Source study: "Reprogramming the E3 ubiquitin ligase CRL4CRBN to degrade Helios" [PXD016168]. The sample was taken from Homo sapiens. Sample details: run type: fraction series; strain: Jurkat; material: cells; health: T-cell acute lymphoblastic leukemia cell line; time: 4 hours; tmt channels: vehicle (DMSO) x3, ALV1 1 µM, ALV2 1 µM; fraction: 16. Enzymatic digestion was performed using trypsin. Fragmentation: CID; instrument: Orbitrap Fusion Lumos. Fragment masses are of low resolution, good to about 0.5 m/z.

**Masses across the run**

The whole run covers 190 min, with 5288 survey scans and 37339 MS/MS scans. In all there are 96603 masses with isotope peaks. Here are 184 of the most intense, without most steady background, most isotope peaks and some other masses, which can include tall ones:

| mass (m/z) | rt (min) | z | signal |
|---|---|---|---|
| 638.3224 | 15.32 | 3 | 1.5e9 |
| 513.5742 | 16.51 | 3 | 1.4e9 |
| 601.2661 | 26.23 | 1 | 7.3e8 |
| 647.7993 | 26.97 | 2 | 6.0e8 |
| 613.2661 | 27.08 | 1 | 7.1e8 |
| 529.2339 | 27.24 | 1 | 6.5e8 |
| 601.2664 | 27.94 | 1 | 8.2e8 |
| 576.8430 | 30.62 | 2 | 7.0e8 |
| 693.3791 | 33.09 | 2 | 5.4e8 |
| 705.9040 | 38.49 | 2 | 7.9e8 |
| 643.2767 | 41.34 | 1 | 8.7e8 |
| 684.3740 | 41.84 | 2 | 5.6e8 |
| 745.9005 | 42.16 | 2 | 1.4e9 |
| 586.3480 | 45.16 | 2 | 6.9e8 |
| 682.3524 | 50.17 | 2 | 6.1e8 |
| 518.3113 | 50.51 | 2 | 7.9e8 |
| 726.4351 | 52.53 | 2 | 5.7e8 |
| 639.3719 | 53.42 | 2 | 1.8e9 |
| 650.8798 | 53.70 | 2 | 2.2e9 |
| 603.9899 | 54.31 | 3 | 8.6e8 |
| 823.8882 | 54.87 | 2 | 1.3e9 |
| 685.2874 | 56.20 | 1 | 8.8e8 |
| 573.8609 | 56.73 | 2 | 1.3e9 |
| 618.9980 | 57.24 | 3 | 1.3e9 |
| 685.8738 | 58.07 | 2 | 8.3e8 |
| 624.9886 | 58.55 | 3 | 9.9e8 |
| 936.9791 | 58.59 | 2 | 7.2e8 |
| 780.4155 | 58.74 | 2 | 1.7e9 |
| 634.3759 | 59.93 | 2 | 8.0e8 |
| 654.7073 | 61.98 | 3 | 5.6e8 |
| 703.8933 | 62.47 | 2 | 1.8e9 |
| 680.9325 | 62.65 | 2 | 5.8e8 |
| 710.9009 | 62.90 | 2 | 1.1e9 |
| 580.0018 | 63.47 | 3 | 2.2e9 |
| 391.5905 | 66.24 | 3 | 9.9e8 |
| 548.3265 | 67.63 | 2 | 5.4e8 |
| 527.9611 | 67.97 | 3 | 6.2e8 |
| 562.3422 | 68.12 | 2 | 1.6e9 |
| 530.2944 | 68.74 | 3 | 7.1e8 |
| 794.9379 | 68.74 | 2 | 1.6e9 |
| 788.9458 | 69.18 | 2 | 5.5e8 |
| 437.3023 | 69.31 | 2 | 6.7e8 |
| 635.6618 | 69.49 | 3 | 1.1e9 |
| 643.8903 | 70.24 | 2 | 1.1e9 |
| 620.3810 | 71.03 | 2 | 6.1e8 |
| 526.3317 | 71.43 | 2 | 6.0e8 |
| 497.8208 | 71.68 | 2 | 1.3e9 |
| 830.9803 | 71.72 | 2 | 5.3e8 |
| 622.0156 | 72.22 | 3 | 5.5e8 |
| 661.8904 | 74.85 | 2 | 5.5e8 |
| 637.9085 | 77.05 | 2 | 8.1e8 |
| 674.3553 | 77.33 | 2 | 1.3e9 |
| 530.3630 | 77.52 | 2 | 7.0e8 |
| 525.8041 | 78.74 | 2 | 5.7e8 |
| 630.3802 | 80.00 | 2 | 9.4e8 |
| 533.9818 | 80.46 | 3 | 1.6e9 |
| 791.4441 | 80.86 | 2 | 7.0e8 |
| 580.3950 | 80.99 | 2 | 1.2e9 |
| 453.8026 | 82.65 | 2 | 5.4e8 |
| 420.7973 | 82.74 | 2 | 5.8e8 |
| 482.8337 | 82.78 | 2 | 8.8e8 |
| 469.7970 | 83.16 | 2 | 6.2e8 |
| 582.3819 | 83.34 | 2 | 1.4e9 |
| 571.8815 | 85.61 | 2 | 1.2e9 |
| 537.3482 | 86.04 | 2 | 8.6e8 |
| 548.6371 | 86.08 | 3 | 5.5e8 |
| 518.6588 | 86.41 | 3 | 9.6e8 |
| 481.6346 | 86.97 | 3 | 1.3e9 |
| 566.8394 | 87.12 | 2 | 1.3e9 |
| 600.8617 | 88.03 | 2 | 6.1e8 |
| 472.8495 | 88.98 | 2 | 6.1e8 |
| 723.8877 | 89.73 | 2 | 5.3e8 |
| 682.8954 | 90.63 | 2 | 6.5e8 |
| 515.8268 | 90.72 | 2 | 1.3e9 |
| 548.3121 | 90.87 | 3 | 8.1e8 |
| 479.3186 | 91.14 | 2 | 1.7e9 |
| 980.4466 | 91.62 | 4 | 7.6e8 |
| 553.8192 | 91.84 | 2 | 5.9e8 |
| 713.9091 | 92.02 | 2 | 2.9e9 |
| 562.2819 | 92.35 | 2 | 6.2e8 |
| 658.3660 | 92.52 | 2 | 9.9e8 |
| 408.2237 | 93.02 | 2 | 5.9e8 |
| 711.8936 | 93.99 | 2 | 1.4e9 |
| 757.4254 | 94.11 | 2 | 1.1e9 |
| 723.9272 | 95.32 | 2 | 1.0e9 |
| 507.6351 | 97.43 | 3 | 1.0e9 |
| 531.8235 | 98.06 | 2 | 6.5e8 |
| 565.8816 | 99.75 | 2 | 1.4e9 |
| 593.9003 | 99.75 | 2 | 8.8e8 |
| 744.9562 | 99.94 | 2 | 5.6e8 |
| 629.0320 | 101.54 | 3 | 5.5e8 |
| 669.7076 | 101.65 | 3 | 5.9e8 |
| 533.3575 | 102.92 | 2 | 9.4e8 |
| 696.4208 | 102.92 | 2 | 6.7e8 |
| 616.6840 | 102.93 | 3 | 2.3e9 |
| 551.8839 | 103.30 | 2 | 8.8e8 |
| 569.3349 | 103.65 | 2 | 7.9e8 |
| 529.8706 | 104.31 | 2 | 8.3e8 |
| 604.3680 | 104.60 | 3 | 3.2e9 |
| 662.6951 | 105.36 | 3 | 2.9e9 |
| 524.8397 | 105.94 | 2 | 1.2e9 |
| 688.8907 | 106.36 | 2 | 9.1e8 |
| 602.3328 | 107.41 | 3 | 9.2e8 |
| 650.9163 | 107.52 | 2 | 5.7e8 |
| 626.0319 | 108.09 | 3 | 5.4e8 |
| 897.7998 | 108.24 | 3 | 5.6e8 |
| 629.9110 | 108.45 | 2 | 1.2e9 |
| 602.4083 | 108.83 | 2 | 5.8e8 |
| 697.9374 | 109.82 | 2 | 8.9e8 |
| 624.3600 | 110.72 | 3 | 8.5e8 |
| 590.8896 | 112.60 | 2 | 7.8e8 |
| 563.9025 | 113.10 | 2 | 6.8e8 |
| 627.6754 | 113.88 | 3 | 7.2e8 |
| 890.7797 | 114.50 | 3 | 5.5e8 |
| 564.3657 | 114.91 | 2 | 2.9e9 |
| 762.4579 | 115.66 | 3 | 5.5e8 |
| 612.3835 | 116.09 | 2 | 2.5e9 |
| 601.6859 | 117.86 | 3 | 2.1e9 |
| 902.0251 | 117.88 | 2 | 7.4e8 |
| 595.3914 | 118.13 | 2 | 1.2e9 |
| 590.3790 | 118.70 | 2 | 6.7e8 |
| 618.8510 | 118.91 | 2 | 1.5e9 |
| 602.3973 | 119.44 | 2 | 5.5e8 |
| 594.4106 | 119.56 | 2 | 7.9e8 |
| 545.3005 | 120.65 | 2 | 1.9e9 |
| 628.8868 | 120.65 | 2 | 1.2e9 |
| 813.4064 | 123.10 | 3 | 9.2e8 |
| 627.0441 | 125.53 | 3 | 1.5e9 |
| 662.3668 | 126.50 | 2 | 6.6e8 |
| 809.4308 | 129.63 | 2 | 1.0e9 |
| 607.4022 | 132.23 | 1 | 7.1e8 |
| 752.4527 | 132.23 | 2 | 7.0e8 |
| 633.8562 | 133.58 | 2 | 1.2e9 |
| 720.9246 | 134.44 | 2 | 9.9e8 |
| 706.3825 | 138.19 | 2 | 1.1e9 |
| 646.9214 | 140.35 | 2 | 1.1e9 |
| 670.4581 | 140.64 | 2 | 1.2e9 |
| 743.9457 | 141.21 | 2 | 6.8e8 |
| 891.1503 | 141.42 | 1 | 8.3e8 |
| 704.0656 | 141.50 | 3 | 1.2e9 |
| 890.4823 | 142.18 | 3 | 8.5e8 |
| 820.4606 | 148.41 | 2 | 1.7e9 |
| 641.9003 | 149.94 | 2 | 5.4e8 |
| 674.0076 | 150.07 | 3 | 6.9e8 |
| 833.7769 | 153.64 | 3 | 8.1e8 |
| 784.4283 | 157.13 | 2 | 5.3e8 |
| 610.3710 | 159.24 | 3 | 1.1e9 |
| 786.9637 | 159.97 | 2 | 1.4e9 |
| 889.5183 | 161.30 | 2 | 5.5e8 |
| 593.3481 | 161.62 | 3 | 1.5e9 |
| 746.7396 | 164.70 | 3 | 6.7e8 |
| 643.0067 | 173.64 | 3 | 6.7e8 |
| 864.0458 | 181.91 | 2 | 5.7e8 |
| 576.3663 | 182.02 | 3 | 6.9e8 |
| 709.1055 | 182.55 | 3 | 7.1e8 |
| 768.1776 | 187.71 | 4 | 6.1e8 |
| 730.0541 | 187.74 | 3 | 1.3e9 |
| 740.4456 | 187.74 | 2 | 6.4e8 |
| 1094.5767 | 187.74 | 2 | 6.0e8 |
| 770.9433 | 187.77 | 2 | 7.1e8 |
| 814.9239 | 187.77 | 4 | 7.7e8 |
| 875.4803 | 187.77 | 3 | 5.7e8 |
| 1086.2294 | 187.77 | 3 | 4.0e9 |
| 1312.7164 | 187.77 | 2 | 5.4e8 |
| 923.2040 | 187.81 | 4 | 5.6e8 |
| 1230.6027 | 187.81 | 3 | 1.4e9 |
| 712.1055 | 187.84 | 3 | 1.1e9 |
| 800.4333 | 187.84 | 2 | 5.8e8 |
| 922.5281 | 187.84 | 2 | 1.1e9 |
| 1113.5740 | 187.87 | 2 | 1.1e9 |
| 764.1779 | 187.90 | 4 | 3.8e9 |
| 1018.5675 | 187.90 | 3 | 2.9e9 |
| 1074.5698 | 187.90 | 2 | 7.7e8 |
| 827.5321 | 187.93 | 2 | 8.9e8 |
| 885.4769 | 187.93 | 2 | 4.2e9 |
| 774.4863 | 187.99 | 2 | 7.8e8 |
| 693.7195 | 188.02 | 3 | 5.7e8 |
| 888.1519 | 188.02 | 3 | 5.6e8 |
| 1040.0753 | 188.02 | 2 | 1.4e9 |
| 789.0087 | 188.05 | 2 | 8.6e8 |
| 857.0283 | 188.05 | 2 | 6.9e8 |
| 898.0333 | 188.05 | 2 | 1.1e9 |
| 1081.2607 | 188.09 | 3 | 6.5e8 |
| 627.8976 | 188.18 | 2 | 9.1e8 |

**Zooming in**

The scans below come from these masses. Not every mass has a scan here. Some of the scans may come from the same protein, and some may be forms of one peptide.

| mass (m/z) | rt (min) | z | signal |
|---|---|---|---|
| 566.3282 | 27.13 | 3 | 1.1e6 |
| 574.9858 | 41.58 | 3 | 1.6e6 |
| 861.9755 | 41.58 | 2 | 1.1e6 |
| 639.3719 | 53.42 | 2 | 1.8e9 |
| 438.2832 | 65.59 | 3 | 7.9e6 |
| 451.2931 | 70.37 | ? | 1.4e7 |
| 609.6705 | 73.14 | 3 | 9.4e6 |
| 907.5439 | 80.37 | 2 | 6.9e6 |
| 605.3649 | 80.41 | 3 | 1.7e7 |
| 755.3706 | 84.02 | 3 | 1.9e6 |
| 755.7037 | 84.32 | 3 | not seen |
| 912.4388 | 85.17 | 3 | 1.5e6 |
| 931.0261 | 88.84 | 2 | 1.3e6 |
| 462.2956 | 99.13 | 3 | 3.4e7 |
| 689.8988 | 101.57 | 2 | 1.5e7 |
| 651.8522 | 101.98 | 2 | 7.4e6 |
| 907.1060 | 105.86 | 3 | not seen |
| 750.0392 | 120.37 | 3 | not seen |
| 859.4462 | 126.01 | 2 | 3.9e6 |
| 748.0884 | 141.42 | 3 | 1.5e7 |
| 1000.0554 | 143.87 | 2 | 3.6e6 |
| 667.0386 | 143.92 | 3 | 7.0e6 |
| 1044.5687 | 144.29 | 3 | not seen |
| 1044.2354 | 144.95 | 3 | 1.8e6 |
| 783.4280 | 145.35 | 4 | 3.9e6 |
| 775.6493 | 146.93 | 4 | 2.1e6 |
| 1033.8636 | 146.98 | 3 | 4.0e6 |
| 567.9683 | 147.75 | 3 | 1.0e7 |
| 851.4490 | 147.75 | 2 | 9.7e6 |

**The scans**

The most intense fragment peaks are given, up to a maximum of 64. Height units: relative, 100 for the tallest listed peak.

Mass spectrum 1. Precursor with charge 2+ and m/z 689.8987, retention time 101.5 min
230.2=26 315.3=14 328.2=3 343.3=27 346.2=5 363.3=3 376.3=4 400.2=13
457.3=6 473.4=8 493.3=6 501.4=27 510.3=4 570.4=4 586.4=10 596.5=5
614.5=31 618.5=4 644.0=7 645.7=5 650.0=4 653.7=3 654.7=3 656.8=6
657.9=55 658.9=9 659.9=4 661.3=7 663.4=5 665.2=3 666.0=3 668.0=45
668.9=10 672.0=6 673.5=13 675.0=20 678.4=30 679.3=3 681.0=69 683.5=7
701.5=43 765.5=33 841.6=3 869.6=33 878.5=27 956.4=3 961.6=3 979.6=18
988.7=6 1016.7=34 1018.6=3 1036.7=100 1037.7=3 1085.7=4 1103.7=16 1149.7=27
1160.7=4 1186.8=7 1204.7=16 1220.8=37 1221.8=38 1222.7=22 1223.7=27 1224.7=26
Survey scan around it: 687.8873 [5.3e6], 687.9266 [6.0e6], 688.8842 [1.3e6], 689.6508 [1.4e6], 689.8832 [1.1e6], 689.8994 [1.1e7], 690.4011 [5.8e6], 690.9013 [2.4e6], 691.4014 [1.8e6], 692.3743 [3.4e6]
Candidate: [TMT6plex]-LGTLSPAFSTR
Confidence in the match: 99%
Other contenders: n/a
From: Staphylococcal nuclease domain-containing protein 1 (SND1, Q7KZF4)
Peaks accounted for:
ion	m/z
a(1)	315.3
b(1)	343.3
y(3)-NH3	346.2
y(3)	363.3
b(2)	400.2
a(3)	473.4
y(4)-NH3	493.3
b(3)	501.4
y(4)	510.3
a(4)	586.4
b(4)-H2O	596.5
b(4)	614.5
a(5)	673.5
y(6)	678.4
y(6) iso1	679.3
precursor-H2O++	681.0
b(5)-H2O	683.5
b(5)	701.5
y(7)	765.5
a(7)	841.6
b(7)	869.6
y(8)	878.5
y(9)-H2O	961.6
y(9)	979.6
a(8)	988.7
b(8)	1016.7
y(10)-H2O	1018.6
y(10)	1036.7
y(10) iso1	1037.7
b(9)-H2O	1085.7
b(9)	1103.7
b(10)-H2O	1186.8
b(10)	1204.7

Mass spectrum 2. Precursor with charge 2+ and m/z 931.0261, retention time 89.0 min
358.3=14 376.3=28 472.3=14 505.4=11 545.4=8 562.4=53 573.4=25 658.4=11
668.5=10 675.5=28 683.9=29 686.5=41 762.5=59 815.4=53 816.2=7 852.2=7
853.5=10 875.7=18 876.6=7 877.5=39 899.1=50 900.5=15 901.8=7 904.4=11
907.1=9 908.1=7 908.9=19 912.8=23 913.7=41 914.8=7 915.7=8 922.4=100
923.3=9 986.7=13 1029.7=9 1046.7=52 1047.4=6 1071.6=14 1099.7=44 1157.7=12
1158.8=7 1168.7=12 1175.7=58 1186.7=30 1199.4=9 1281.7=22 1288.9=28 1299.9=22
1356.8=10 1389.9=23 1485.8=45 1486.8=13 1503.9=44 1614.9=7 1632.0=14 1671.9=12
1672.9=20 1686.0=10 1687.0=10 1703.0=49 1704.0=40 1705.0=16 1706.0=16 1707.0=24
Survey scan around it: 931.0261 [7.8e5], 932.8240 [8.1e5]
Candidate: [TMT6plex]-QNTIENGLSLGEK[TMT6plex]
Confidence in the match: 99%
Other contenders: n/a
From: Zinc finger FYVE domain-containing protein 16 (ZFYVE16, Q7Z3T8)
Peaks accounted for:
ion	m/z
b(1)	358.3
y(1)	376.3
b(2)	472.3
y(2)	505.4
a(3) or y(3)-NH3	545.4
y(3)	562.4
b(3)	573.4
a(4) or y(4)-NH3	658.4
b(4)-H2O	668.5
y(4)	675.5
b(4)	686.5
y(5)	762.5
b(5)	815.4
y(6)	875.7
y(6) iso1	876.6
y(7)-NH3	915.7
precursor-H2O++	922.4
b(7)	986.7
y(8)-NH3	1029.7
y(8)	1046.7
a(8)	1071.6
b(8)	1099.7
y(9)-H2O	1157.7
b(9)-H2O	1168.7
y(9)	1175.7
b(9)	1186.7
b(10)-H2O	1281.7
y(10)	1288.9
b(10)	1299.9
b(11)	1356.8
y(11)	1389.9
b(12)	1485.8
b(12) iso1	1486.8
y(12)	1503.9

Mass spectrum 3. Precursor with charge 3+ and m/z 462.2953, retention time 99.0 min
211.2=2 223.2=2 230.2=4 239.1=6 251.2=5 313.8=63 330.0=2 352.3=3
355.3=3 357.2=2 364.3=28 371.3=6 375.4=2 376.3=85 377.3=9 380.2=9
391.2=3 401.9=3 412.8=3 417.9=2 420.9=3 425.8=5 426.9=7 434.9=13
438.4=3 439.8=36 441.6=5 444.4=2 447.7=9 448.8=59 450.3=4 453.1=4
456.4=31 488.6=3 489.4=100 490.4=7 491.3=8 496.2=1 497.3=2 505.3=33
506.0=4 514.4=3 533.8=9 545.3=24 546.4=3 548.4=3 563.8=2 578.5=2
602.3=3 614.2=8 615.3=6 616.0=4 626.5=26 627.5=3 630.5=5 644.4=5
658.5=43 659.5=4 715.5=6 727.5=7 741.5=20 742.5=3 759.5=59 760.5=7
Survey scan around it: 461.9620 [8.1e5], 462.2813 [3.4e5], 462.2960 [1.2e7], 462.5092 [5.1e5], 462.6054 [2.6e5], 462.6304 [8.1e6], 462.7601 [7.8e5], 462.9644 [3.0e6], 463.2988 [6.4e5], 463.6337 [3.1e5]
Candidate: [TMT6plex]-FPAITHLK[TMT6plex]
Confidence in the match: 99%
Other contenders: n/a
From: Mediator of RNA polymerase II transcription subunit 16 (MED16, Q9Y2X0)
Peaks accounted for:
ion	m/z
y(3)++	313.8
y(4)++	364.3
y(1)	376.3
b(5)++	380.2
y(5)++	420.9
b(6)-H2O++	439.8
b(6)++	448.8
y(2)	489.4
y(2) iso1	490.4
b(7)++ or y(7)++	505.3
b(3)	545.3
b(3) iso1	546.4
y(3)	626.5
y(3) iso1	627.5
b(4)	658.5
b(4) iso1	659.5
y(4)	727.5
b(5)-H2O	741.5
b(5)-H2O iso1	742.5
b(5)	759.5
b(5) iso1	760.5

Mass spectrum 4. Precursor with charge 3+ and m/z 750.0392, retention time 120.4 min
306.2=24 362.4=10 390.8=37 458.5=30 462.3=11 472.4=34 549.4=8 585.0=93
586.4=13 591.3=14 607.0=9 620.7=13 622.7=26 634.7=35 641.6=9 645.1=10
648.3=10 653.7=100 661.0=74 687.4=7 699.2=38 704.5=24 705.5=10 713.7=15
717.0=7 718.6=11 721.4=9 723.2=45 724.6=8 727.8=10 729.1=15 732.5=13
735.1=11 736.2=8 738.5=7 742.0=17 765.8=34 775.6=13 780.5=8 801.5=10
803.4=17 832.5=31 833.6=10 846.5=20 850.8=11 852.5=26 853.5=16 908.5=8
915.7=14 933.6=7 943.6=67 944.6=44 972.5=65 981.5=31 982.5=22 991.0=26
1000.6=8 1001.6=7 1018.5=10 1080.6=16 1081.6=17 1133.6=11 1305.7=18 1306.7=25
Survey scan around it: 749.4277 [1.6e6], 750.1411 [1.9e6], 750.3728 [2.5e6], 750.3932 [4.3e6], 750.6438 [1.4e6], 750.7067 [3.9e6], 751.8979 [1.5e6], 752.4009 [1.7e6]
Candidate: [TMT6plex]-LNEHGYPQVEGFVQDMR
Confidence in the match: 99%
Other contenders: n/a
From: Nuclear body protein SP140-like protein (SP140L, Q9H930) (or a close relative)
Peaks accounted for:
ion	m/z
y(2)	306.2
b(4)++	362.4
b(5)++	390.8
b(6)++	472.4
y(4)	549.4
b(8)++	585.0
b(3)	586.4
b(9)++	634.7
y(5)	648.3
y(11)++	653.7
b(10)++	699.2
b(11)-H2O++	718.6
y(12)++	735.1
b(5)	780.5
b(13)++	850.8
y(7)	852.5
y(7) iso1	853.5
b(6)	943.6
b(6) iso1	944.6
y(8)	981.5
y(8) iso1	982.5
y(9)	1080.6
y(11)	1305.7

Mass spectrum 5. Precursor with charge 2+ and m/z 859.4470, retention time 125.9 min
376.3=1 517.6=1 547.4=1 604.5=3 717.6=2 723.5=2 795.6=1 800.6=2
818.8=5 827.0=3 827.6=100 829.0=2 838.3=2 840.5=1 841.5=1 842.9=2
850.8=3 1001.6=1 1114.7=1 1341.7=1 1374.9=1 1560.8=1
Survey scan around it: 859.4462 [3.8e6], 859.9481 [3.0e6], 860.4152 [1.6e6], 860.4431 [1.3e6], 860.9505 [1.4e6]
Candidate: [TMT6plex]-FTNMM[Oxidation]MIGGNK[TMT6plex]
Confidence in the match: 45%
Other contenders: [TMT6plex]-FTNMMM[Oxidation]IGGNK[TMT6plex] [40%]; [TMT6plex]-FTNM[Oxidation]MMIGGNK[TMT6plex] [5%]
The fragments leave the site open.
From: Small ribosomal subunit protein uS7m (MRPS7, Q9Y2R9)
Peaks accounted for (first sequence):
ion	m/z
y(1)	376.3
y(4)	604.5
b(4)	723.5
precursor-H2O++	850.8
b(6)	1001.6
b(7)	1114.7

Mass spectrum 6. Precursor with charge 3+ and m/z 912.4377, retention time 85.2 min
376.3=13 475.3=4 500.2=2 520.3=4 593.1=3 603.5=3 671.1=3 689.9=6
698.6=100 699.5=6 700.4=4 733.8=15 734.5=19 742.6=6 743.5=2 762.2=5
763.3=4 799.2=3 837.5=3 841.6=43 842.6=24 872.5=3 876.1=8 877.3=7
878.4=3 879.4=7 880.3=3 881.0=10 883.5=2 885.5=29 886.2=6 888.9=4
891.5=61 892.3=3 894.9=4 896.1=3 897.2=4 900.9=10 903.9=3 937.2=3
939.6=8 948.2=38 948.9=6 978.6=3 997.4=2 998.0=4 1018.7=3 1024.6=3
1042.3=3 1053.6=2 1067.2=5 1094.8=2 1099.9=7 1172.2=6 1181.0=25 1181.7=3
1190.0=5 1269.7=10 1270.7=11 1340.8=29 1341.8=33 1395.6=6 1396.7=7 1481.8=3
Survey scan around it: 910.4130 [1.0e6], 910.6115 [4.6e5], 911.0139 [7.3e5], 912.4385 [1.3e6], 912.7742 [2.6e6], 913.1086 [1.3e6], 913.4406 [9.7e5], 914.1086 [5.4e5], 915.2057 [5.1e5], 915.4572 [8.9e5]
Candidate: [TMT6plex]-QPTWVPDSEAPNC[Carbamidomethyl]M[Oxidation]NC[Carbamidomethyl]QVK[TMT6plex]
Confidence in the match: 99%
Other contenders: n/a
From: Zinc finger FYVE domain-containing protein 16 (ZFYVE16, Q7Z3T8)
Peaks accounted for:
ion	m/z
y(1)	376.3
y(2)	475.3
y(3)	603.5
b(10)++	671.1
y(9)++	698.6
y(10)++	733.8
b(4)	742.6
b(4) iso1	743.5
b(5)	841.6
b(5) iso1	842.6
y(14)++	948.2
y(15)++	997.4
y(6)	1024.6
b(7)	1053.6
b(16)++	1067.2
b(9)	1269.7
b(10)	1340.8
y(9)	1395.6
y(9) iso1	1396.7

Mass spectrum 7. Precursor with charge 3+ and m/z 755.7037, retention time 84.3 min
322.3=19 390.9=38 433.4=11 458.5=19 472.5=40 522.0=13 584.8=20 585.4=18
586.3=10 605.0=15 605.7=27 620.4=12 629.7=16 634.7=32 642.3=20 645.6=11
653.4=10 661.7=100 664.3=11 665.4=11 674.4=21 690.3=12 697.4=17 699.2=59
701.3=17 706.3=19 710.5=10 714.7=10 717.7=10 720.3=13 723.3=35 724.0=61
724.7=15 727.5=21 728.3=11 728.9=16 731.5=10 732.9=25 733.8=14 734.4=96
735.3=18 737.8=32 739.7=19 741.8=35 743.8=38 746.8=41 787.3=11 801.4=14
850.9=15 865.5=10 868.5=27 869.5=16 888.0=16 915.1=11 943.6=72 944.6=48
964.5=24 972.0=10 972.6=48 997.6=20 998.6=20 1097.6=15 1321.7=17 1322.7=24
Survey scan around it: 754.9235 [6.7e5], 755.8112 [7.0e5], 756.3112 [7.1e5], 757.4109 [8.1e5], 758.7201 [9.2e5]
Candidate: [TMT6plex]-LNEHGYPQ[Deamidated]VEGFVQDM[Oxidation]R
Confidence in the match: 35%
Other contenders: [TMT6plex]-LNEHGYPQVEGFVQDM[Oxidation]R via the M+1 peak [30%]; [TMT6plex]-LN[Deamidated]EHGYPQVEGFVQDM[Oxidation]R [15%]; [TMT6plex]-LNEHGYPQVEGFVQ[Deamidated]DM[Oxidation]R [10%]
Deamidation and a 13C precursor both add about 1 Da.
From: Nuclear body protein SP140-like protein (SP140L, Q9H930) (or a close relative)
Peaks accounted for (first sequence):
ion	m/z
y(2)	322.3
b(5)++	390.9
b(6)++	472.5
b(8)++	585.4
b(9)++	634.7
y(11)++	661.7
y(5)	664.3
b(10)++	699.2
b(4)	723.3
b(12)++	801.4
b(13)++	850.9
y(7)	868.5
y(7) iso1	869.5
b(14)++	915.1
b(6)	943.6
b(6) iso1	944.6
b(15)++	972.6
y(8)	997.6
y(11)	1322.7

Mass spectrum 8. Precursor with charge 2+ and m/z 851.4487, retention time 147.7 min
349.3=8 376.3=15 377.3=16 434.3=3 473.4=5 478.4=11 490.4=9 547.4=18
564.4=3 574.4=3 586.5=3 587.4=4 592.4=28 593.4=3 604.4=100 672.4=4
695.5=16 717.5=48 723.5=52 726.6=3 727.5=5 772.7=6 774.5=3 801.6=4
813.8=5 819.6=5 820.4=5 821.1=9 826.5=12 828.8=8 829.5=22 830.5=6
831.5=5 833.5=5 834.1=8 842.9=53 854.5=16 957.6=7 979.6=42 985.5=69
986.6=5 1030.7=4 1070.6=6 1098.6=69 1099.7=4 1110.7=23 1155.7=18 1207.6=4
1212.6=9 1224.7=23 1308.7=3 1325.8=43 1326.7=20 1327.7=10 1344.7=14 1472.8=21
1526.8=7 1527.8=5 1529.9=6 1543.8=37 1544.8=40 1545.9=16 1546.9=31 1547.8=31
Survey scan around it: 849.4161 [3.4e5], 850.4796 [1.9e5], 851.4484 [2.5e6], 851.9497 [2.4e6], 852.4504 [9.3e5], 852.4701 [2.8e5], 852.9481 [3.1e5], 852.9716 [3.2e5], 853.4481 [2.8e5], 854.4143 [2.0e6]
Candidate: [TMT6plex]-FTNMMMIGGNK[TMT6plex]
Confidence in the match: 99%
Other contenders: n/a
From: Small ribosomal subunit protein uS7m (MRPS7, Q9Y2R9)
Peaks accounted for:
ion	m/z
a(1)	349.3
y(1)	376.3
b(1)	377.3
y(2)-NH3	473.4
b(2)	478.4
y(2)	490.4
y(3)	547.4
a(3)	564.4
b(3)-H2O	574.4
y(4)-H2O	586.5
y(4)-NH3	587.4
b(3)	592.4
b(3) iso1	593.4
y(4)	604.4
a(4)	695.5
y(5)	717.5
b(4)	723.5
a(5)	826.5
precursor-H2O++	842.9
b(5)	854.5
a(6)	957.6
y(7)	979.6
b(6)	985.5
b(6) iso1	986.6
a(7)	1070.6
b(7)	1098.6
b(7) iso1	1099.7
y(8)	1110.7
b(8)	1155.7
y(9)-NH3	1207.6
b(9)	1212.6
y(9)	1224.7
y(10)	1325.8

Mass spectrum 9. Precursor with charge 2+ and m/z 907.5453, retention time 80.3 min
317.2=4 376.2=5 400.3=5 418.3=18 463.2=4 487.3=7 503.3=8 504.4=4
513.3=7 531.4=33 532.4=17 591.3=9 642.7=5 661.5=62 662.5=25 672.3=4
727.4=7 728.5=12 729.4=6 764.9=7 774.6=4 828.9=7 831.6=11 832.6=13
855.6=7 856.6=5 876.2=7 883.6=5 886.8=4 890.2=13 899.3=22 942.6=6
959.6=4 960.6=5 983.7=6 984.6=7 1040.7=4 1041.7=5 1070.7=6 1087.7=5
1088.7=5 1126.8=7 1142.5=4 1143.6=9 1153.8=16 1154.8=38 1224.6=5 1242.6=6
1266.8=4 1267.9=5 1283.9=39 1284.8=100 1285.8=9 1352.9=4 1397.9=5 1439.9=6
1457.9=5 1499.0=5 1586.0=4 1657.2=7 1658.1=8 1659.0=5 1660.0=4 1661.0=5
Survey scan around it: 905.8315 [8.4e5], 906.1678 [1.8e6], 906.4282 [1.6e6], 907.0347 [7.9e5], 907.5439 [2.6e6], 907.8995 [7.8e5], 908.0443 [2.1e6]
Candidate: [TMT6plex]-STIPVQQGLPTSK[TMT6plex]
Confidence in the match: 99%
Other contenders: n/a
From: Zinc finger FYVE domain-containing protein 16 (ZFYVE16, Q7Z3T8)
Peaks accounted for:
ion	m/z
b(1)	317.2
y(1)	376.2
b(2)-H2O	400.3
b(2)	418.3
y(2)	463.2
a(3)	503.3
b(3)	531.4
y(4)	661.5
y(4) iso1	662.5
b(5)	727.4
y(5)	774.6
y(6)	831.6
b(6)	855.6
precursor-NH3++	899.3
y(7)-NH3	942.6
y(7)	959.6
b(7)	983.7
b(8)	1040.7
y(8)-NH3	1070.7
y(8)	1087.7
b(9)	1153.8
y(10)-NH3	1266.8
y(10)	1283.9

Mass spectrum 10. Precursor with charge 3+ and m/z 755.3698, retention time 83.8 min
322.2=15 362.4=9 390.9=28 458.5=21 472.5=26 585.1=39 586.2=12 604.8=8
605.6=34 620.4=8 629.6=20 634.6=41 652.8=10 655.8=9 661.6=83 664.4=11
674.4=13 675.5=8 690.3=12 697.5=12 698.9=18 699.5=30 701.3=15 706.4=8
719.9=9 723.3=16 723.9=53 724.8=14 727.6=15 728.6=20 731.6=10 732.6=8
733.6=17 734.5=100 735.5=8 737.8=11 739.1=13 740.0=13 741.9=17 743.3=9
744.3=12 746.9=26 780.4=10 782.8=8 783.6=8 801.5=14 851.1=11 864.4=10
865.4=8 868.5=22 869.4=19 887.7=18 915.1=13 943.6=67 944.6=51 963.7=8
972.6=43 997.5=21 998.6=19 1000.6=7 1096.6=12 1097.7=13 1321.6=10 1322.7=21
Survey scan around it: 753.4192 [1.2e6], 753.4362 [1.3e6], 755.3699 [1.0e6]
Compared with scan 4, this peptide measures about 15.99 Da heavier. The peaks in common include that scan's b(4)++, b(5), b(5)++, b(6), b(6)++, b(8)++, b(9)++ and b(10)++. Shifted by that mass: that scan's y(2) to 322.2, y(5) to 664.4, y(7) to 868.5, y(8) to 997.5, y(9) to 1096.6.
Candidate: [TMT6plex]-LNEHGYPQVEGFVQDM[Oxidation]R
Confidence in the match: 99%
Other contenders: n/a
From: Nuclear body protein SP140-like protein (SP140L, Q9H930) (or a close relative)
Peaks accounted for:
ion	m/z
y(2)	322.2
b(4)++	362.4
b(5)++	390.9
b(6)++	472.5
b(8)++	585.1
y(10)-NH3++	604.8
b(9)++	634.6
y(11)++	661.6
y(5)	664.4
b(10)++	698.9
b(4)-NH3	706.4
b(4)	723.3
b(11)++	727.6
y(12)++	743.3
b(5)	780.4
y(7)	868.5
b(6)	943.6
b(6) iso1	944.6
y(8)	997.5
y(9)	1096.6
y(11)	1321.6

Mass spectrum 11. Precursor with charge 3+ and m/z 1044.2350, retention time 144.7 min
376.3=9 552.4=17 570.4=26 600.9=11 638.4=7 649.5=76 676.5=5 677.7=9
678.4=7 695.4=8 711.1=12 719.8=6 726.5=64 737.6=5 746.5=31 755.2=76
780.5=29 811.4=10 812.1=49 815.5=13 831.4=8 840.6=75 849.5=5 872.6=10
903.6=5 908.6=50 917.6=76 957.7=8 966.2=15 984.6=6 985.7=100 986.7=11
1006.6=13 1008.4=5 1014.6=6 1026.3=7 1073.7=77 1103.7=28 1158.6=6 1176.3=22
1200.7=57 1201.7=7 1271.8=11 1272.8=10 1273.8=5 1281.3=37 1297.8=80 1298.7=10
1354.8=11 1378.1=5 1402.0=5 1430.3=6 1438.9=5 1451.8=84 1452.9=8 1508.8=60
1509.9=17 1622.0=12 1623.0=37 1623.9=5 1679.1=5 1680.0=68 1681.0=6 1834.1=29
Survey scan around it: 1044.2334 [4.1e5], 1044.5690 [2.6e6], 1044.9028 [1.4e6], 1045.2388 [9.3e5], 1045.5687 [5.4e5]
Candidate: [TMT6plex]-YITAHGLPPTASALGPGPPPPEPLPGSGPR
Confidence in the match: 99%
Other contenders: n/a
From: Vacuolar protein sorting-associated protein 72 homolog (VPS72, Q15906)
Peaks accounted for:
ion	m/z
y(6)-H2O or y(11)++	552.4
y(6)	570.4
y(12)++	600.9
y(13)++	649.5
b(11)++	676.5
b(12)-H2O++	711.1
b(12)++	719.8
y(15)++	726.5
y(16)++	755.2
y(8)	780.5
y(17)++	811.4
b(5)	815.5
b(15)++	840.6
b(6)	872.6
b(17)-H2O++	908.6
b(17)++	917.6
b(18)++	966.2
b(7)	985.7
b(7) iso1	986.7
y(10)	1006.6
b(19)++	1014.6
y(23)++	1073.7
y(11)	1103.7
y(25)++	1158.6
b(22)++	1176.3
y(12)	1200.7
y(12) iso1	1201.7
b(24)++	1281.3
y(13)	1297.8
y(13) iso1	1298.7
y(14)	1354.8
b(27)++	1402.0
b(28)++	1430.3
b(12)	1438.9
y(15)	1451.8
y(15) iso1	1452.9
y(16)	1508.8
y(17)	1622.0
b(14)	1623.0
b(14) iso1	1623.9
b(15)	1680.0
b(15) iso1	1681.0
b(17)	1834.1

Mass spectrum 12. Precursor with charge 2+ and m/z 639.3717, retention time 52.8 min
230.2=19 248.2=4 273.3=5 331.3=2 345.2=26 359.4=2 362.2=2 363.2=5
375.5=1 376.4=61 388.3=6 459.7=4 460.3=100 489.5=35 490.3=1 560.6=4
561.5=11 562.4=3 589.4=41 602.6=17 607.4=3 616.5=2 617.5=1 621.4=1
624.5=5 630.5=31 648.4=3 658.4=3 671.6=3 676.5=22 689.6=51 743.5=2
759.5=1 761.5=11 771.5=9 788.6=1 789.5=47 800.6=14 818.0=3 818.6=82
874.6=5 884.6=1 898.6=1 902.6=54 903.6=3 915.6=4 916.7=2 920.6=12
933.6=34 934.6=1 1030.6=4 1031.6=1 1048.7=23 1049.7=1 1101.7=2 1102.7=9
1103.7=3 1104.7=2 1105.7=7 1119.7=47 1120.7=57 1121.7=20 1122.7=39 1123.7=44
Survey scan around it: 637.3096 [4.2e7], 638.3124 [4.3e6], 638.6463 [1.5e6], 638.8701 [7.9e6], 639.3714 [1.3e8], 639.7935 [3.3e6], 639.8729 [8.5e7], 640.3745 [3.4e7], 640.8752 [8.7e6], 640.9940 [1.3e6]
Candidate: [TMT6plex]-DDESLIK[TMT6plex]
Confidence in the match: 99%
Other contenders: n/a
From: Rho GDP-dissociation inhibitor 2 (ARHGDIB, P52566)
Peaks accounted for:
ion	m/z
b(1)	345.2
y(1)-NH3	359.4
y(1)	376.4
b(2)	460.3
y(2)	489.5
y(2) iso1	490.3
a(3)	561.5
b(3)	589.4
y(3)	602.6
precursor-H2O++	630.5
a(4)	648.4
b(4)-H2O	658.4
y(4)-H2O	671.6
b(4)	676.5
y(4)	689.6
a(5)	761.5
b(5)-H2O	771.5
b(5)	789.5
y(5)-H2O	800.6
y(5)	818.6
a(6)	874.6
b(6)-H2O	884.6
b(6)	902.6
b(6) iso1	903.6
y(6)-H2O	915.6
y(6)	933.6
y(6) iso1	934.6

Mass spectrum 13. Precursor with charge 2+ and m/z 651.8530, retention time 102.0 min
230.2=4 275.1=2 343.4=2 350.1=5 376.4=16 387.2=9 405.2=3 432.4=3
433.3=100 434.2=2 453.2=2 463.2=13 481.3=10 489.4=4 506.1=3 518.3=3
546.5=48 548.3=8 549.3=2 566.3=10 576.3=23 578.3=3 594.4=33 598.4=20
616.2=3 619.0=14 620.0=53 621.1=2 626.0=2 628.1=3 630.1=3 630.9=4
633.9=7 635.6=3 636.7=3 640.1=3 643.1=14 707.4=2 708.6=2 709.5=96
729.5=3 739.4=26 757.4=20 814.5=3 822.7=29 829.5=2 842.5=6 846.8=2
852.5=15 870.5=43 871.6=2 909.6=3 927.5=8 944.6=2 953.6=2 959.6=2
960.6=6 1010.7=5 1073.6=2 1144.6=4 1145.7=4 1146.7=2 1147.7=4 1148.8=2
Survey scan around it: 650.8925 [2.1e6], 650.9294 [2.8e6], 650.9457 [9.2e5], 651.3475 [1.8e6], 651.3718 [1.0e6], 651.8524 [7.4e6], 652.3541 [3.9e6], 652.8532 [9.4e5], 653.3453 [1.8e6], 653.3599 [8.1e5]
Candidate: EYGMIYLGK[TMT6plex]
Confidence in the match: 99%
Other contenders: n/a
From: Staphylococcal nuclease domain-containing protein 1 (SND1, Q7KZF4)
Peaks accounted for:
ion	m/z
b(2)-H2O	275.1
b(3)	350.1
y(1)	376.4
y(2)	433.3
y(2) iso1	434.2
b(4)-H2O	463.2
b(4)	481.3
y(3)	546.5
a(5)	566.3
b(5)-H2O	576.3
b(5)	594.4
precursor-H2O++	643.1
y(4)	709.5
a(6)	729.5
b(6)-H2O	739.4
b(6)	757.4
y(5)	822.7
a(7)	842.5
b(7)-H2O	852.5
b(7)	870.5
b(7) iso1	871.6
b(8)-H2O	909.6
b(8)	927.5
y(6)	953.6
y(7)	1010.7

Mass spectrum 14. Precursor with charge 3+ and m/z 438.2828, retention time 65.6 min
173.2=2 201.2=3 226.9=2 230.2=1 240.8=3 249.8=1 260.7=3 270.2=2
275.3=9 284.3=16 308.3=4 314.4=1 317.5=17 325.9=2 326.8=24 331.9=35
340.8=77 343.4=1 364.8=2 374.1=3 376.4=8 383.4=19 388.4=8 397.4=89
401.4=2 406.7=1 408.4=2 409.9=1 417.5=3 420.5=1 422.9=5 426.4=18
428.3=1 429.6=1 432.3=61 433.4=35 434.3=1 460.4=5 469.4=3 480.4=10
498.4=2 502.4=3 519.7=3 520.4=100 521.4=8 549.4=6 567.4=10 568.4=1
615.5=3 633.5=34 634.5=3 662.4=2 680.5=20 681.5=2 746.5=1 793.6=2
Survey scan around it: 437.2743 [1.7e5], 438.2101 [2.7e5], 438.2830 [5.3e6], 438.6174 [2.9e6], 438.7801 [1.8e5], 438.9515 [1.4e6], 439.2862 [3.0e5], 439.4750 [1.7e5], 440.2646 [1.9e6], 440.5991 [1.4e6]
Candidate: unknown

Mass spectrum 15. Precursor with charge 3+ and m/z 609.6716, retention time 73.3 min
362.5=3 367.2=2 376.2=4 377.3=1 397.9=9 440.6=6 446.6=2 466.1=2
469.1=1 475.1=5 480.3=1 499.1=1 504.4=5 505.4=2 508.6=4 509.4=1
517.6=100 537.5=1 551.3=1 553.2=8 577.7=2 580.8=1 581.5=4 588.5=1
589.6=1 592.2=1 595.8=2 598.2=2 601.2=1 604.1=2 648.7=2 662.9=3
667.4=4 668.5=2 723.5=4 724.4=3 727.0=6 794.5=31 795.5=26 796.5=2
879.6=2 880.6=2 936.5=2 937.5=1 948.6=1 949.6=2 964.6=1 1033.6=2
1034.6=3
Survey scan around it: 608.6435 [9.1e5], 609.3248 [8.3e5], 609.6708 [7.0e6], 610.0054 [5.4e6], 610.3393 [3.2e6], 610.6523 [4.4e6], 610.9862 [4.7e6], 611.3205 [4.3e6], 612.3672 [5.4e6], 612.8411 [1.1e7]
Candidate: [TMT6plex]-LHGWAPGPDYQK[TMT6plex]
Confidence in the match: 99%
Other contenders: n/a
From: Protein PRRC2B (PRRC2B, Q5JSZ5)
Peaks accounted for:
ion	m/z
b(4)++	362.5
y(1)	376.2
y(1) iso1	377.3
b(5)++	397.9
b(7)++	475.1
y(2)	504.4
y(2) iso1	505.4
y(7)++	517.6
y(3)	667.4
b(4)	723.5
b(5)	794.5
b(7)	948.6
y(7)	1033.6

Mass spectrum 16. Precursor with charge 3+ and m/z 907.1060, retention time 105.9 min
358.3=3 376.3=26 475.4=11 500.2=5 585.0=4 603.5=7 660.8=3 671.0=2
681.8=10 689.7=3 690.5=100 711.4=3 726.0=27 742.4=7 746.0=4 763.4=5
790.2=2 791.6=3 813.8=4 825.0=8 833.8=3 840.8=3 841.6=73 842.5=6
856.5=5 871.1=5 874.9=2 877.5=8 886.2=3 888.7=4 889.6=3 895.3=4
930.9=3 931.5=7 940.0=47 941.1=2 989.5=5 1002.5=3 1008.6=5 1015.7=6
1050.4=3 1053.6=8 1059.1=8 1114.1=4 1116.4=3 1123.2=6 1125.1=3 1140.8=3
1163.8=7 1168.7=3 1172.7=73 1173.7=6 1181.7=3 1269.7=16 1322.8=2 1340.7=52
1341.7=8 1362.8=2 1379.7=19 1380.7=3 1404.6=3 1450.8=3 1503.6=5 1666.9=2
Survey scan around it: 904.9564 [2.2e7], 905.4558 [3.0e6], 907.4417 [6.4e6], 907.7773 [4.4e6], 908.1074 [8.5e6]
Compared with scan 6, this peptide measures about 16.00 Da lighter. Shared peaks include scan 6's b(5), b(7), b(9), b(10), b(10)++, y(1), y(2) and y(3). Moved by the same mass, divided by the ion's charge: that scan's b(16)++ to 1059.1, y(6) to 1008.6, y(9) to 1379.7, y(9)++ to 690.5, y(10)++ to 726.0.
Candidate: [TMT6plex]-QPTWVPDSEAPNC[Carbamidomethyl]MNC[Carbamidomethyl]QVK[TMT6plex]
Confidence in the match: 99%
Other contenders: n/a
From: Zinc finger FYVE domain-containing protein 16 (ZFYVE16, Q7Z3T8)
Peaks accounted for:
ion	m/z
b(1)	358.3
y(1)	376.3
y(2)	475.4
y(7)++	585.0
y(3)	603.5
b(10)++	671.0
y(9)-NH3++	681.8
y(9)++	690.5
y(10)++	726.0
b(4)	742.4
y(4)	763.4
b(5)	841.6
b(5) iso1	842.5
b(13)++	856.5
y(5)	877.5
y(14)++	940.0
y(15)++	989.5
y(6)	1008.6
b(7)	1053.6
b(16)++	1059.1
b(17)-H2O++	1114.1
b(17)++	1123.2
b(8)	1140.8
y(7)	1168.7
b(18)++	1172.7
y(18)++	1181.7
b(9)	1269.7
b(10)-H2O	1322.8
b(10)	1340.7
b(10) iso1	1341.7
y(9)	1379.7
y(9) iso1	1380.7
y(10)	1450.8
y(12)	1666.9

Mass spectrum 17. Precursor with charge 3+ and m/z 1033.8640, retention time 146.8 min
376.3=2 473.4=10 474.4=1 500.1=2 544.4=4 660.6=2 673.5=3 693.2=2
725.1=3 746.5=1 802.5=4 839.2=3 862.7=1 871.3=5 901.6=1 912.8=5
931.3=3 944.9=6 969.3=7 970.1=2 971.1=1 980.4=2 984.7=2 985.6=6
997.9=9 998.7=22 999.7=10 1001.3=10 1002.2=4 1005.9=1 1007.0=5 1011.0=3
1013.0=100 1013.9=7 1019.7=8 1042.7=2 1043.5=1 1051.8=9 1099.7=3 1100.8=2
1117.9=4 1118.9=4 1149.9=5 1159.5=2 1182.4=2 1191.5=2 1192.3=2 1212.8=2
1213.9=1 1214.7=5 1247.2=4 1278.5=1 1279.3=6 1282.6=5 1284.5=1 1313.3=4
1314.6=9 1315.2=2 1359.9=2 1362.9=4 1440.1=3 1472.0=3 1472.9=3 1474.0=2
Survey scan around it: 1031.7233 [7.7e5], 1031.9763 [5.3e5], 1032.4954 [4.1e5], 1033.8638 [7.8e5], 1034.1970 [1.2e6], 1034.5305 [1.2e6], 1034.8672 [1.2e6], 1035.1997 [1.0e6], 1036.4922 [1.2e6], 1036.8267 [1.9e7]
Candidate: [TMT6plex]-M[Oxidation]VGSYGPRPEEYEFLTPVEEAPK[TMT6plex]
Confidence in the match: 99%
Other contenders: n/a
From: Rho GDP-dissociation inhibitor 2 (ARHGDIB, P52566)
Peaks accounted for:
ion	m/z
y(1)	376.3
y(2)	473.4
y(2) iso1	474.4
y(3)	544.4
y(4)	673.5
b(11)++	725.1
y(5)	802.5
b(13)++	871.3
y(7)	998.7
y(7) iso1	999.7
b(15)++	1001.3
b(16)++	1051.8
y(8)	1099.7
y(8) iso1	1100.8
b(18)++	1149.9
y(9)	1212.8
y(9) iso1	1213.9
b(21)++	1314.6

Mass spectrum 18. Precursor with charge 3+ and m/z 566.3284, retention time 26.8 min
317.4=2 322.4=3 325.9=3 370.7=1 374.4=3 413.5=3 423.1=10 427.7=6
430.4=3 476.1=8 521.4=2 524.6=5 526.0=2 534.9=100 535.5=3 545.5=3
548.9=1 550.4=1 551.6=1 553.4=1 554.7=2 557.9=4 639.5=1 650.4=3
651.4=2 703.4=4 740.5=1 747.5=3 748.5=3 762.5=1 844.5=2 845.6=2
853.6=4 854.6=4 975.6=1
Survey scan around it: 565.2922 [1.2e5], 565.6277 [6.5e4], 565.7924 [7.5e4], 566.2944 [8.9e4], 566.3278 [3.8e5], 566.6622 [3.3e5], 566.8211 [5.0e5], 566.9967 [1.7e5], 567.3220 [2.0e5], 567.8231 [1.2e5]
Candidate: [TMT6plex]-RQEPLPPPPPPSR
Confidence in the match: 99%
Other contenders: n/a
From: Actin nucleation-promoting factor WAS (WAS, P42768)
Peaks accounted for:
ion	m/z
b(3)++	322.4
y(6)++	325.9
y(7)++	374.4
y(8)++	423.1
b(6)++	476.1
b(7)++	524.6
y(6)	650.4
y(7)	747.5
y(8)	844.5
b(5)	853.6

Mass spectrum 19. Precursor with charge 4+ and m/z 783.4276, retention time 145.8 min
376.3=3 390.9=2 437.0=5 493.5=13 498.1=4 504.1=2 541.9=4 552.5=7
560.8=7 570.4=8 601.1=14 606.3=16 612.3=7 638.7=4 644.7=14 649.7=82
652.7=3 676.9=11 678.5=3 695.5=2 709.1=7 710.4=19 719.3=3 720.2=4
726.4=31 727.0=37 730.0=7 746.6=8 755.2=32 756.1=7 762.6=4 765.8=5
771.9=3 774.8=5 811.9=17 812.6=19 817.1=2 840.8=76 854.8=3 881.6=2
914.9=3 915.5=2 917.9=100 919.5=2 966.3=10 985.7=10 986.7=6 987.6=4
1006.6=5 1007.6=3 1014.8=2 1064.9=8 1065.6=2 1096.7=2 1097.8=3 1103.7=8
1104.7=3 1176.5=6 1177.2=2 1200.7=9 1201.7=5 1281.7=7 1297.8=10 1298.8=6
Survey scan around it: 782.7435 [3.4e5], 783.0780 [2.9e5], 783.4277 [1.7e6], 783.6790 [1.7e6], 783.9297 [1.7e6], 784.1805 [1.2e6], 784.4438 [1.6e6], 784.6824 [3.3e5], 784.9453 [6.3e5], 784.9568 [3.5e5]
Same neutral mass as scan 11, in a different charge state. Recurring here: scan 11's y(10), y(11), y(12), y(12)++, y(13), y(13)++, y(15)++ and y(16)++.
Candidate: [TMT6plex]-YITAHGLPPTASALGPGPPPPEPLPGSGPR
Confidence in the match: 90%
Other contenders: n/a
From: Vacuolar protein sorting-associated protein 72 homolog (VPS72, Q15906)
Peaks accounted for:
ion	m/z
y(8)++	390.9
b(7)++	493.5
b(8)++	541.9
y(6)	570.4
y(12)++	601.1
y(13)++	649.7
b(4)	678.5
y(15)++	726.4
y(16)++	755.2
b(14)++ or y(17)++	811.9
b(15)++	840.8
b(17)++	917.9
b(18)++	966.3
b(7)	985.7
b(7) iso1	986.7
y(10)	1006.6
y(10) iso1	1007.6
b(19)++	1014.8
y(11)	1103.7
y(11) iso1	1104.7
y(12)	1200.7
y(12) iso1	1201.7
y(13)	1297.8
y(13) iso1	1298.8

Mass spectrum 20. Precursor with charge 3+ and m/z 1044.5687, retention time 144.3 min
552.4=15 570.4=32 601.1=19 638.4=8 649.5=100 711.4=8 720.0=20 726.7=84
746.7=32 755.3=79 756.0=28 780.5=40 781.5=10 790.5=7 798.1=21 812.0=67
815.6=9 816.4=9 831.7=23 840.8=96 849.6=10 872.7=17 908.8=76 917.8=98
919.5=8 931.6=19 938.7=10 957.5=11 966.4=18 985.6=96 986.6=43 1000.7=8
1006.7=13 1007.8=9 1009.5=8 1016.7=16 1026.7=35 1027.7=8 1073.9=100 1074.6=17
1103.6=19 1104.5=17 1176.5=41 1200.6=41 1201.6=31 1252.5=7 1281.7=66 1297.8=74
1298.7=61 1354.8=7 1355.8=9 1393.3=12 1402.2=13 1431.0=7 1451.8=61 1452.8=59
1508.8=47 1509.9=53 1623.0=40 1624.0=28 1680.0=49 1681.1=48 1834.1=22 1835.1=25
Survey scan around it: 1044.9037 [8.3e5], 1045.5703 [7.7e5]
Candidate: [TMT6plex]-YITAHGLPPTASALGPGPPPPEPLPGSGPR via the M+1 peak
Confidence in the match: 99%
Other contenders: n/a
From: Vacuolar protein sorting-associated protein 72 homolog (VPS72, Q15906)
Peaks accounted for:
ion	m/z
y(6)-H2O or y(11)++	552.4
y(6)	570.4
y(12)++	601.1
y(13)++	649.5
b(12)++	720.0
y(15)++	726.7
y(16)++	755.3
y(8)	780.5
y(8) iso1	781.5
b(5)	815.6
b(15)-H2O++	831.7
b(15)++	840.8
b(17)-H2O++	908.8
b(17)++	917.8
b(18)++	966.4
b(7)	985.6
b(7) iso1	986.6
y(10)	1006.7
y(10) iso1	1007.8
y(23)++	1073.9
y(11)	1103.6
b(22)++	1176.5
y(12)	1200.6
y(12) iso1	1201.6
y(13)	1297.8
y(13) iso1	1298.7
y(14)	1354.8
b(27)++	1402.2
y(15)	1451.8
y(15) iso1	1452.8
y(16)	1508.8
b(13)	1509.9
b(14)	1623.0
b(14) iso1	1624.0
b(15)	1680.0
b(15) iso1	1681.1
b(17)	1834.1
b(17) iso1	1835.1

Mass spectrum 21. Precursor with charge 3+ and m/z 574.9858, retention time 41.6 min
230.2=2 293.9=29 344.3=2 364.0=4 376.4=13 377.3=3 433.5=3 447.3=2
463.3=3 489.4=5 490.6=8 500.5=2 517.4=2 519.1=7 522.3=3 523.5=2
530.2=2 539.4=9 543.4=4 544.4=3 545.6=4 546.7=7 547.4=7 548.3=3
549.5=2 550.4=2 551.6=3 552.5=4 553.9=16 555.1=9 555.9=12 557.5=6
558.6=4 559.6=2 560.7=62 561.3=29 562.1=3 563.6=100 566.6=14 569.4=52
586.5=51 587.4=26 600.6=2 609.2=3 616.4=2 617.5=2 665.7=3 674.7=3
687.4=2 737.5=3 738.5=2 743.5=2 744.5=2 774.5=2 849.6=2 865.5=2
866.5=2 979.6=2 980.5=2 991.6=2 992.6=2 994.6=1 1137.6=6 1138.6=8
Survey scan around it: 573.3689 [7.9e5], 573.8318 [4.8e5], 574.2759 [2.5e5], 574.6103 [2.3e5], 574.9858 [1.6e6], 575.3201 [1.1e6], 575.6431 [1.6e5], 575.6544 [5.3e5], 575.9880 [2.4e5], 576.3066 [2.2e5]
Candidate: [TMT6plex]-YESQQNGTPLK[TMT6plex]
Confidence in the match: 99%
Other contenders: n/a
From: Protein PRRC2B (PRRC2B, Q5JSZ5)
Peaks accounted for:
ion	m/z
y(3)++	293.9
y(1)	376.4
y(1) iso1	377.3
b(5)++	433.5
y(2)	489.4
b(6)++	490.6
b(2)	522.3
b(8)-H2O++	560.7
y(3)	586.5
y(3) iso1	587.4
b(10)++	674.7
y(4)	687.4
b(4)	737.5
y(5)	744.5
b(5)	865.5
b(6)	979.6
b(8)	1137.6

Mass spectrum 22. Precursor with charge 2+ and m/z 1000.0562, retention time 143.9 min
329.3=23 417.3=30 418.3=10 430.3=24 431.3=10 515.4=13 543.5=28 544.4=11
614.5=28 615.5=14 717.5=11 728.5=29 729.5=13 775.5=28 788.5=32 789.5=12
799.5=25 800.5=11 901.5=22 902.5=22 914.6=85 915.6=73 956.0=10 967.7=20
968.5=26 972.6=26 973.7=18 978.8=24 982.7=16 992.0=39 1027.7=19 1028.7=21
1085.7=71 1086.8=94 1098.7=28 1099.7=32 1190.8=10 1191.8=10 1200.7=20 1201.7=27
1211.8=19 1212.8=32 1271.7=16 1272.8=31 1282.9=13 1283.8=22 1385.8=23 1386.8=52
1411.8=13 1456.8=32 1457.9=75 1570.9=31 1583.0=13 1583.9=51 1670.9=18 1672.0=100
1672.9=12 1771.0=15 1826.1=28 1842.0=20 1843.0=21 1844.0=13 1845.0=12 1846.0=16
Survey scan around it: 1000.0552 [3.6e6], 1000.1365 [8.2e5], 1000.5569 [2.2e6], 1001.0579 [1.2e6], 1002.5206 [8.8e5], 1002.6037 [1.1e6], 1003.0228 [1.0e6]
Candidate: [TMT6plex]-VTIANADLALAQGDIER
Confidence in the match: 99%
Other contenders: n/a
From: Tetratricopeptide repeat protein 21B (TTC21B, Q7Z4L5)
Peaks accounted for:
ion	m/z
b(1)	329.3
y(3)	417.3
y(3) iso1	418.3
b(2)	430.3
a(3)	515.4
b(3) or y(10)++	543.5
b(4)	614.5
b(4) iso1	615.5
y(6)	717.5
b(5)	728.5
b(5) iso1	729.5
y(7)	788.5
y(7) iso1	789.5
b(6)	799.5
b(6) iso1	800.5
y(8)	901.5
b(7)	914.6
y(9)	972.6
y(9) iso1	973.7
precursor-NH3++	992.0
b(8)	1027.7
y(10)	1085.7
b(9)	1098.7
y(11)	1200.7
b(10)	1211.8
y(12)	1271.7
b(11)	1282.9
y(13)	1385.8
y(14)	1456.8
b(14)	1583.0
y(16)	1670.9

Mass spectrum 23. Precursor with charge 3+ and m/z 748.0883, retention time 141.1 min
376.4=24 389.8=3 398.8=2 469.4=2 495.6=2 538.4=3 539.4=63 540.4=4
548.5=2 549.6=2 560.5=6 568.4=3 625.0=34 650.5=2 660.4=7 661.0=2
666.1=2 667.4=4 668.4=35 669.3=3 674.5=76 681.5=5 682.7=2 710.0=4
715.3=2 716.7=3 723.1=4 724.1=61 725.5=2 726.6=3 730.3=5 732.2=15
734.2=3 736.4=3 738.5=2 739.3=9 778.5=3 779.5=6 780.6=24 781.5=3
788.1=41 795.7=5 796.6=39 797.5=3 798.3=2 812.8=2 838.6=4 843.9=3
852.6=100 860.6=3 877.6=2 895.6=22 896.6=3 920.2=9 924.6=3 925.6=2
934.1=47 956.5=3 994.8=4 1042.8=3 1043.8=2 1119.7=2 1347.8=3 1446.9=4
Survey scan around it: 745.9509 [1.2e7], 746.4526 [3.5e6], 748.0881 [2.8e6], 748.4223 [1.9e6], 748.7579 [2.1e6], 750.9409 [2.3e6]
Candidate: [TMT6plex]-QHSVVPLEEVVQEYK[TMT6plex]
Confidence in the match: 99%
Other contenders: n/a
From: E3 ubiquitin-protein ligase TRIM41 (TRIM41, Q8WV44)
Peaks accounted for:
ion	m/z
y(1)	376.4
y(2)	539.4
y(2) iso1	540.4
b(8)++	560.5
b(9)++	625.0
y(3)-H2O	650.5
y(3)	668.4
y(3) iso1	669.3
b(10)++	674.5
b(4)	681.5
b(4) iso1	682.7
b(11)++	724.1
y(10)++	732.2
y(4)-H2O	778.5
b(5)	780.6
b(12)++	788.1
y(4)	796.6
y(4) iso1	797.5
b(13)++	852.6
b(6)-NH3	860.6
y(5)	895.6
y(5) iso1	896.6
b(14)++	934.1
y(6)	994.8
b(8)	1119.7
b(10)	1347.8
b(11)	1446.9

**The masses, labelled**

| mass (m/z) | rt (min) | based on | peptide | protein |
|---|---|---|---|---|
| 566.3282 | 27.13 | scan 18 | [TMT6plex]-RQEPLPPPPPPSR | WAS |
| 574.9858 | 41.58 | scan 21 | [TMT6plex]-YESQQNGTPLK[TMT6plex] | PRRC2B |
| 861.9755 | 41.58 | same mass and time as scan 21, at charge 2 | [TMT6plex]-YESQQNGTPLK[TMT6plex] | PRRC2B |
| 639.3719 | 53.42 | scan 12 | [TMT6plex]-DDESLIK[TMT6plex] | ARHGDIB |
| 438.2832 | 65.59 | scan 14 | unknown | - |
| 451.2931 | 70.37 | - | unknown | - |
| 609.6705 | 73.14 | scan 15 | [TMT6plex]-LHGWAPGPDYQK[TMT6plex] | PRRC2B |
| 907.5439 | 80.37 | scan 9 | [TMT6plex]-STIPVQQGLPTSK[TMT6plex] | ZFYVE16 |
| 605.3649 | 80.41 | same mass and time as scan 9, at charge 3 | [TMT6plex]-STIPVQQGLPTSK[TMT6plex] | ZFYVE16 |
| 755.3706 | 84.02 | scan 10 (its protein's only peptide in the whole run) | [TMT6plex]-LNEHGYPQVEGFVQDM[Oxidation]R | SP140L (or a close relative) (rests on one peptide) |
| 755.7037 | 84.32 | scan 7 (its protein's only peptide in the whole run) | [TMT6plex]-LNEHGYPQ[Deamidated]VEGFVQDM[Oxidation]R (uncertain) | SP140L (or a close relative) (rests on one peptide) |
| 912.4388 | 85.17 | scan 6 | [TMT6plex]-QPTWVPDSEAPNC[Carbamidomethyl]M[Oxidation]NC[Carbamidomethyl]QVK[TMT6plex] | ZFYVE16 |
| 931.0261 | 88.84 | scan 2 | [TMT6plex]-QNTIENGLSLGEK[TMT6plex] | ZFYVE16 |
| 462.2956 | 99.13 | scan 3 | [TMT6plex]-FPAITHLK[TMT6plex] | MED16 |
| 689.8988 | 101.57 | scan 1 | [TMT6plex]-LGTLSPAFSTR | SND1 |
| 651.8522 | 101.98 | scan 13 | EYGMIYLGK[TMT6plex] | SND1 |
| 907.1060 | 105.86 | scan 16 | [TMT6plex]-QPTWVPDSEAPNC[Carbamidomethyl]MNC[Carbamidomethyl]QVK[TMT6plex] | ZFYVE16 |
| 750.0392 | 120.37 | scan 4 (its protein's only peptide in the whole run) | [TMT6plex]-LNEHGYPQVEGFVQDMR | SP140L (or a close relative) (rests on one peptide) |
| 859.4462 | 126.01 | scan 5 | [TMT6plex]-FTNMM[Oxidation]MIGGNK[TMT6plex] (site uncertain) | MRPS7 |
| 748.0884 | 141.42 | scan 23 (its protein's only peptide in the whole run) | [TMT6plex]-QHSVVPLEEVVQEYK[TMT6plex] | TRIM41 (rests on one peptide) |
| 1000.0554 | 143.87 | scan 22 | [TMT6plex]-VTIANADLALAQGDIER | TTC21B |
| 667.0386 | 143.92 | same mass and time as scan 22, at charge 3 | [TMT6plex]-VTIANADLALAQGDIER | TTC21B |
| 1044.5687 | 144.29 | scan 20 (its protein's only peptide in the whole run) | [TMT6plex]-YITAHGLPPTASALGPGPPPPEPLPGSGPR via the M+1 peak | VPS72 (rests on one peptide) |
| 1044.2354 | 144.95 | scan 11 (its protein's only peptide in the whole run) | [TMT6plex]-YITAHGLPPTASALGPGPPPPEPLPGSGPR | VPS72 (rests on one peptide) |
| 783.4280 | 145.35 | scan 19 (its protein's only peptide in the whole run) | [TMT6plex]-YITAHGLPPTASALGPGPPPPEPLPGSGPR | VPS72 (rests on one peptide) |
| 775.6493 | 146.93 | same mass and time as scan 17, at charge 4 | [TMT6plex]-M[Oxidation]VGSYGPRPEEYEFLTPVEEAPK[TMT6plex] | ARHGDIB |
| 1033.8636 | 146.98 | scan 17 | [TMT6plex]-M[Oxidation]VGSYGPRPEEYEFLTPVEEAPK[TMT6plex] | ARHGDIB |
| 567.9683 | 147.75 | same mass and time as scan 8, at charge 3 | [TMT6plex]-FTNMMMIGGNK[TMT6plex] | MRPS7 |
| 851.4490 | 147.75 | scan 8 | [TMT6plex]-FTNMMMIGGNK[TMT6plex] | MRPS7 |

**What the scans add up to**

- Scans 1 and 13: 2 peptides of Staphylococcal nuclease domain-containing protein 1 (SND1, Q7KZF4). These scans cover residues 108-116 and 777-787 of its 910 residues.
- Scans 2, 6, 9 and 16: 3 peptides of Zinc finger FYVE domain-containing protein 16 (ZFYVE16, Q7Z3T8). These scans cover residues 602-627 and 741-759 of its 1539 residues.
- Scans 12 and 17: 2 peptides of Rho GDP-dissociation inhibitor 2 (ARHGDIB, P52566). These scans cover residues 41-47 and 142-164 of its 201 residues.
- Scans 15 and 21: 2 peptides of Protein PRRC2B (PRRC2B, Q5JSZ5). These scans cover residues 458-469 and 1456-1466 of its 2229 residues.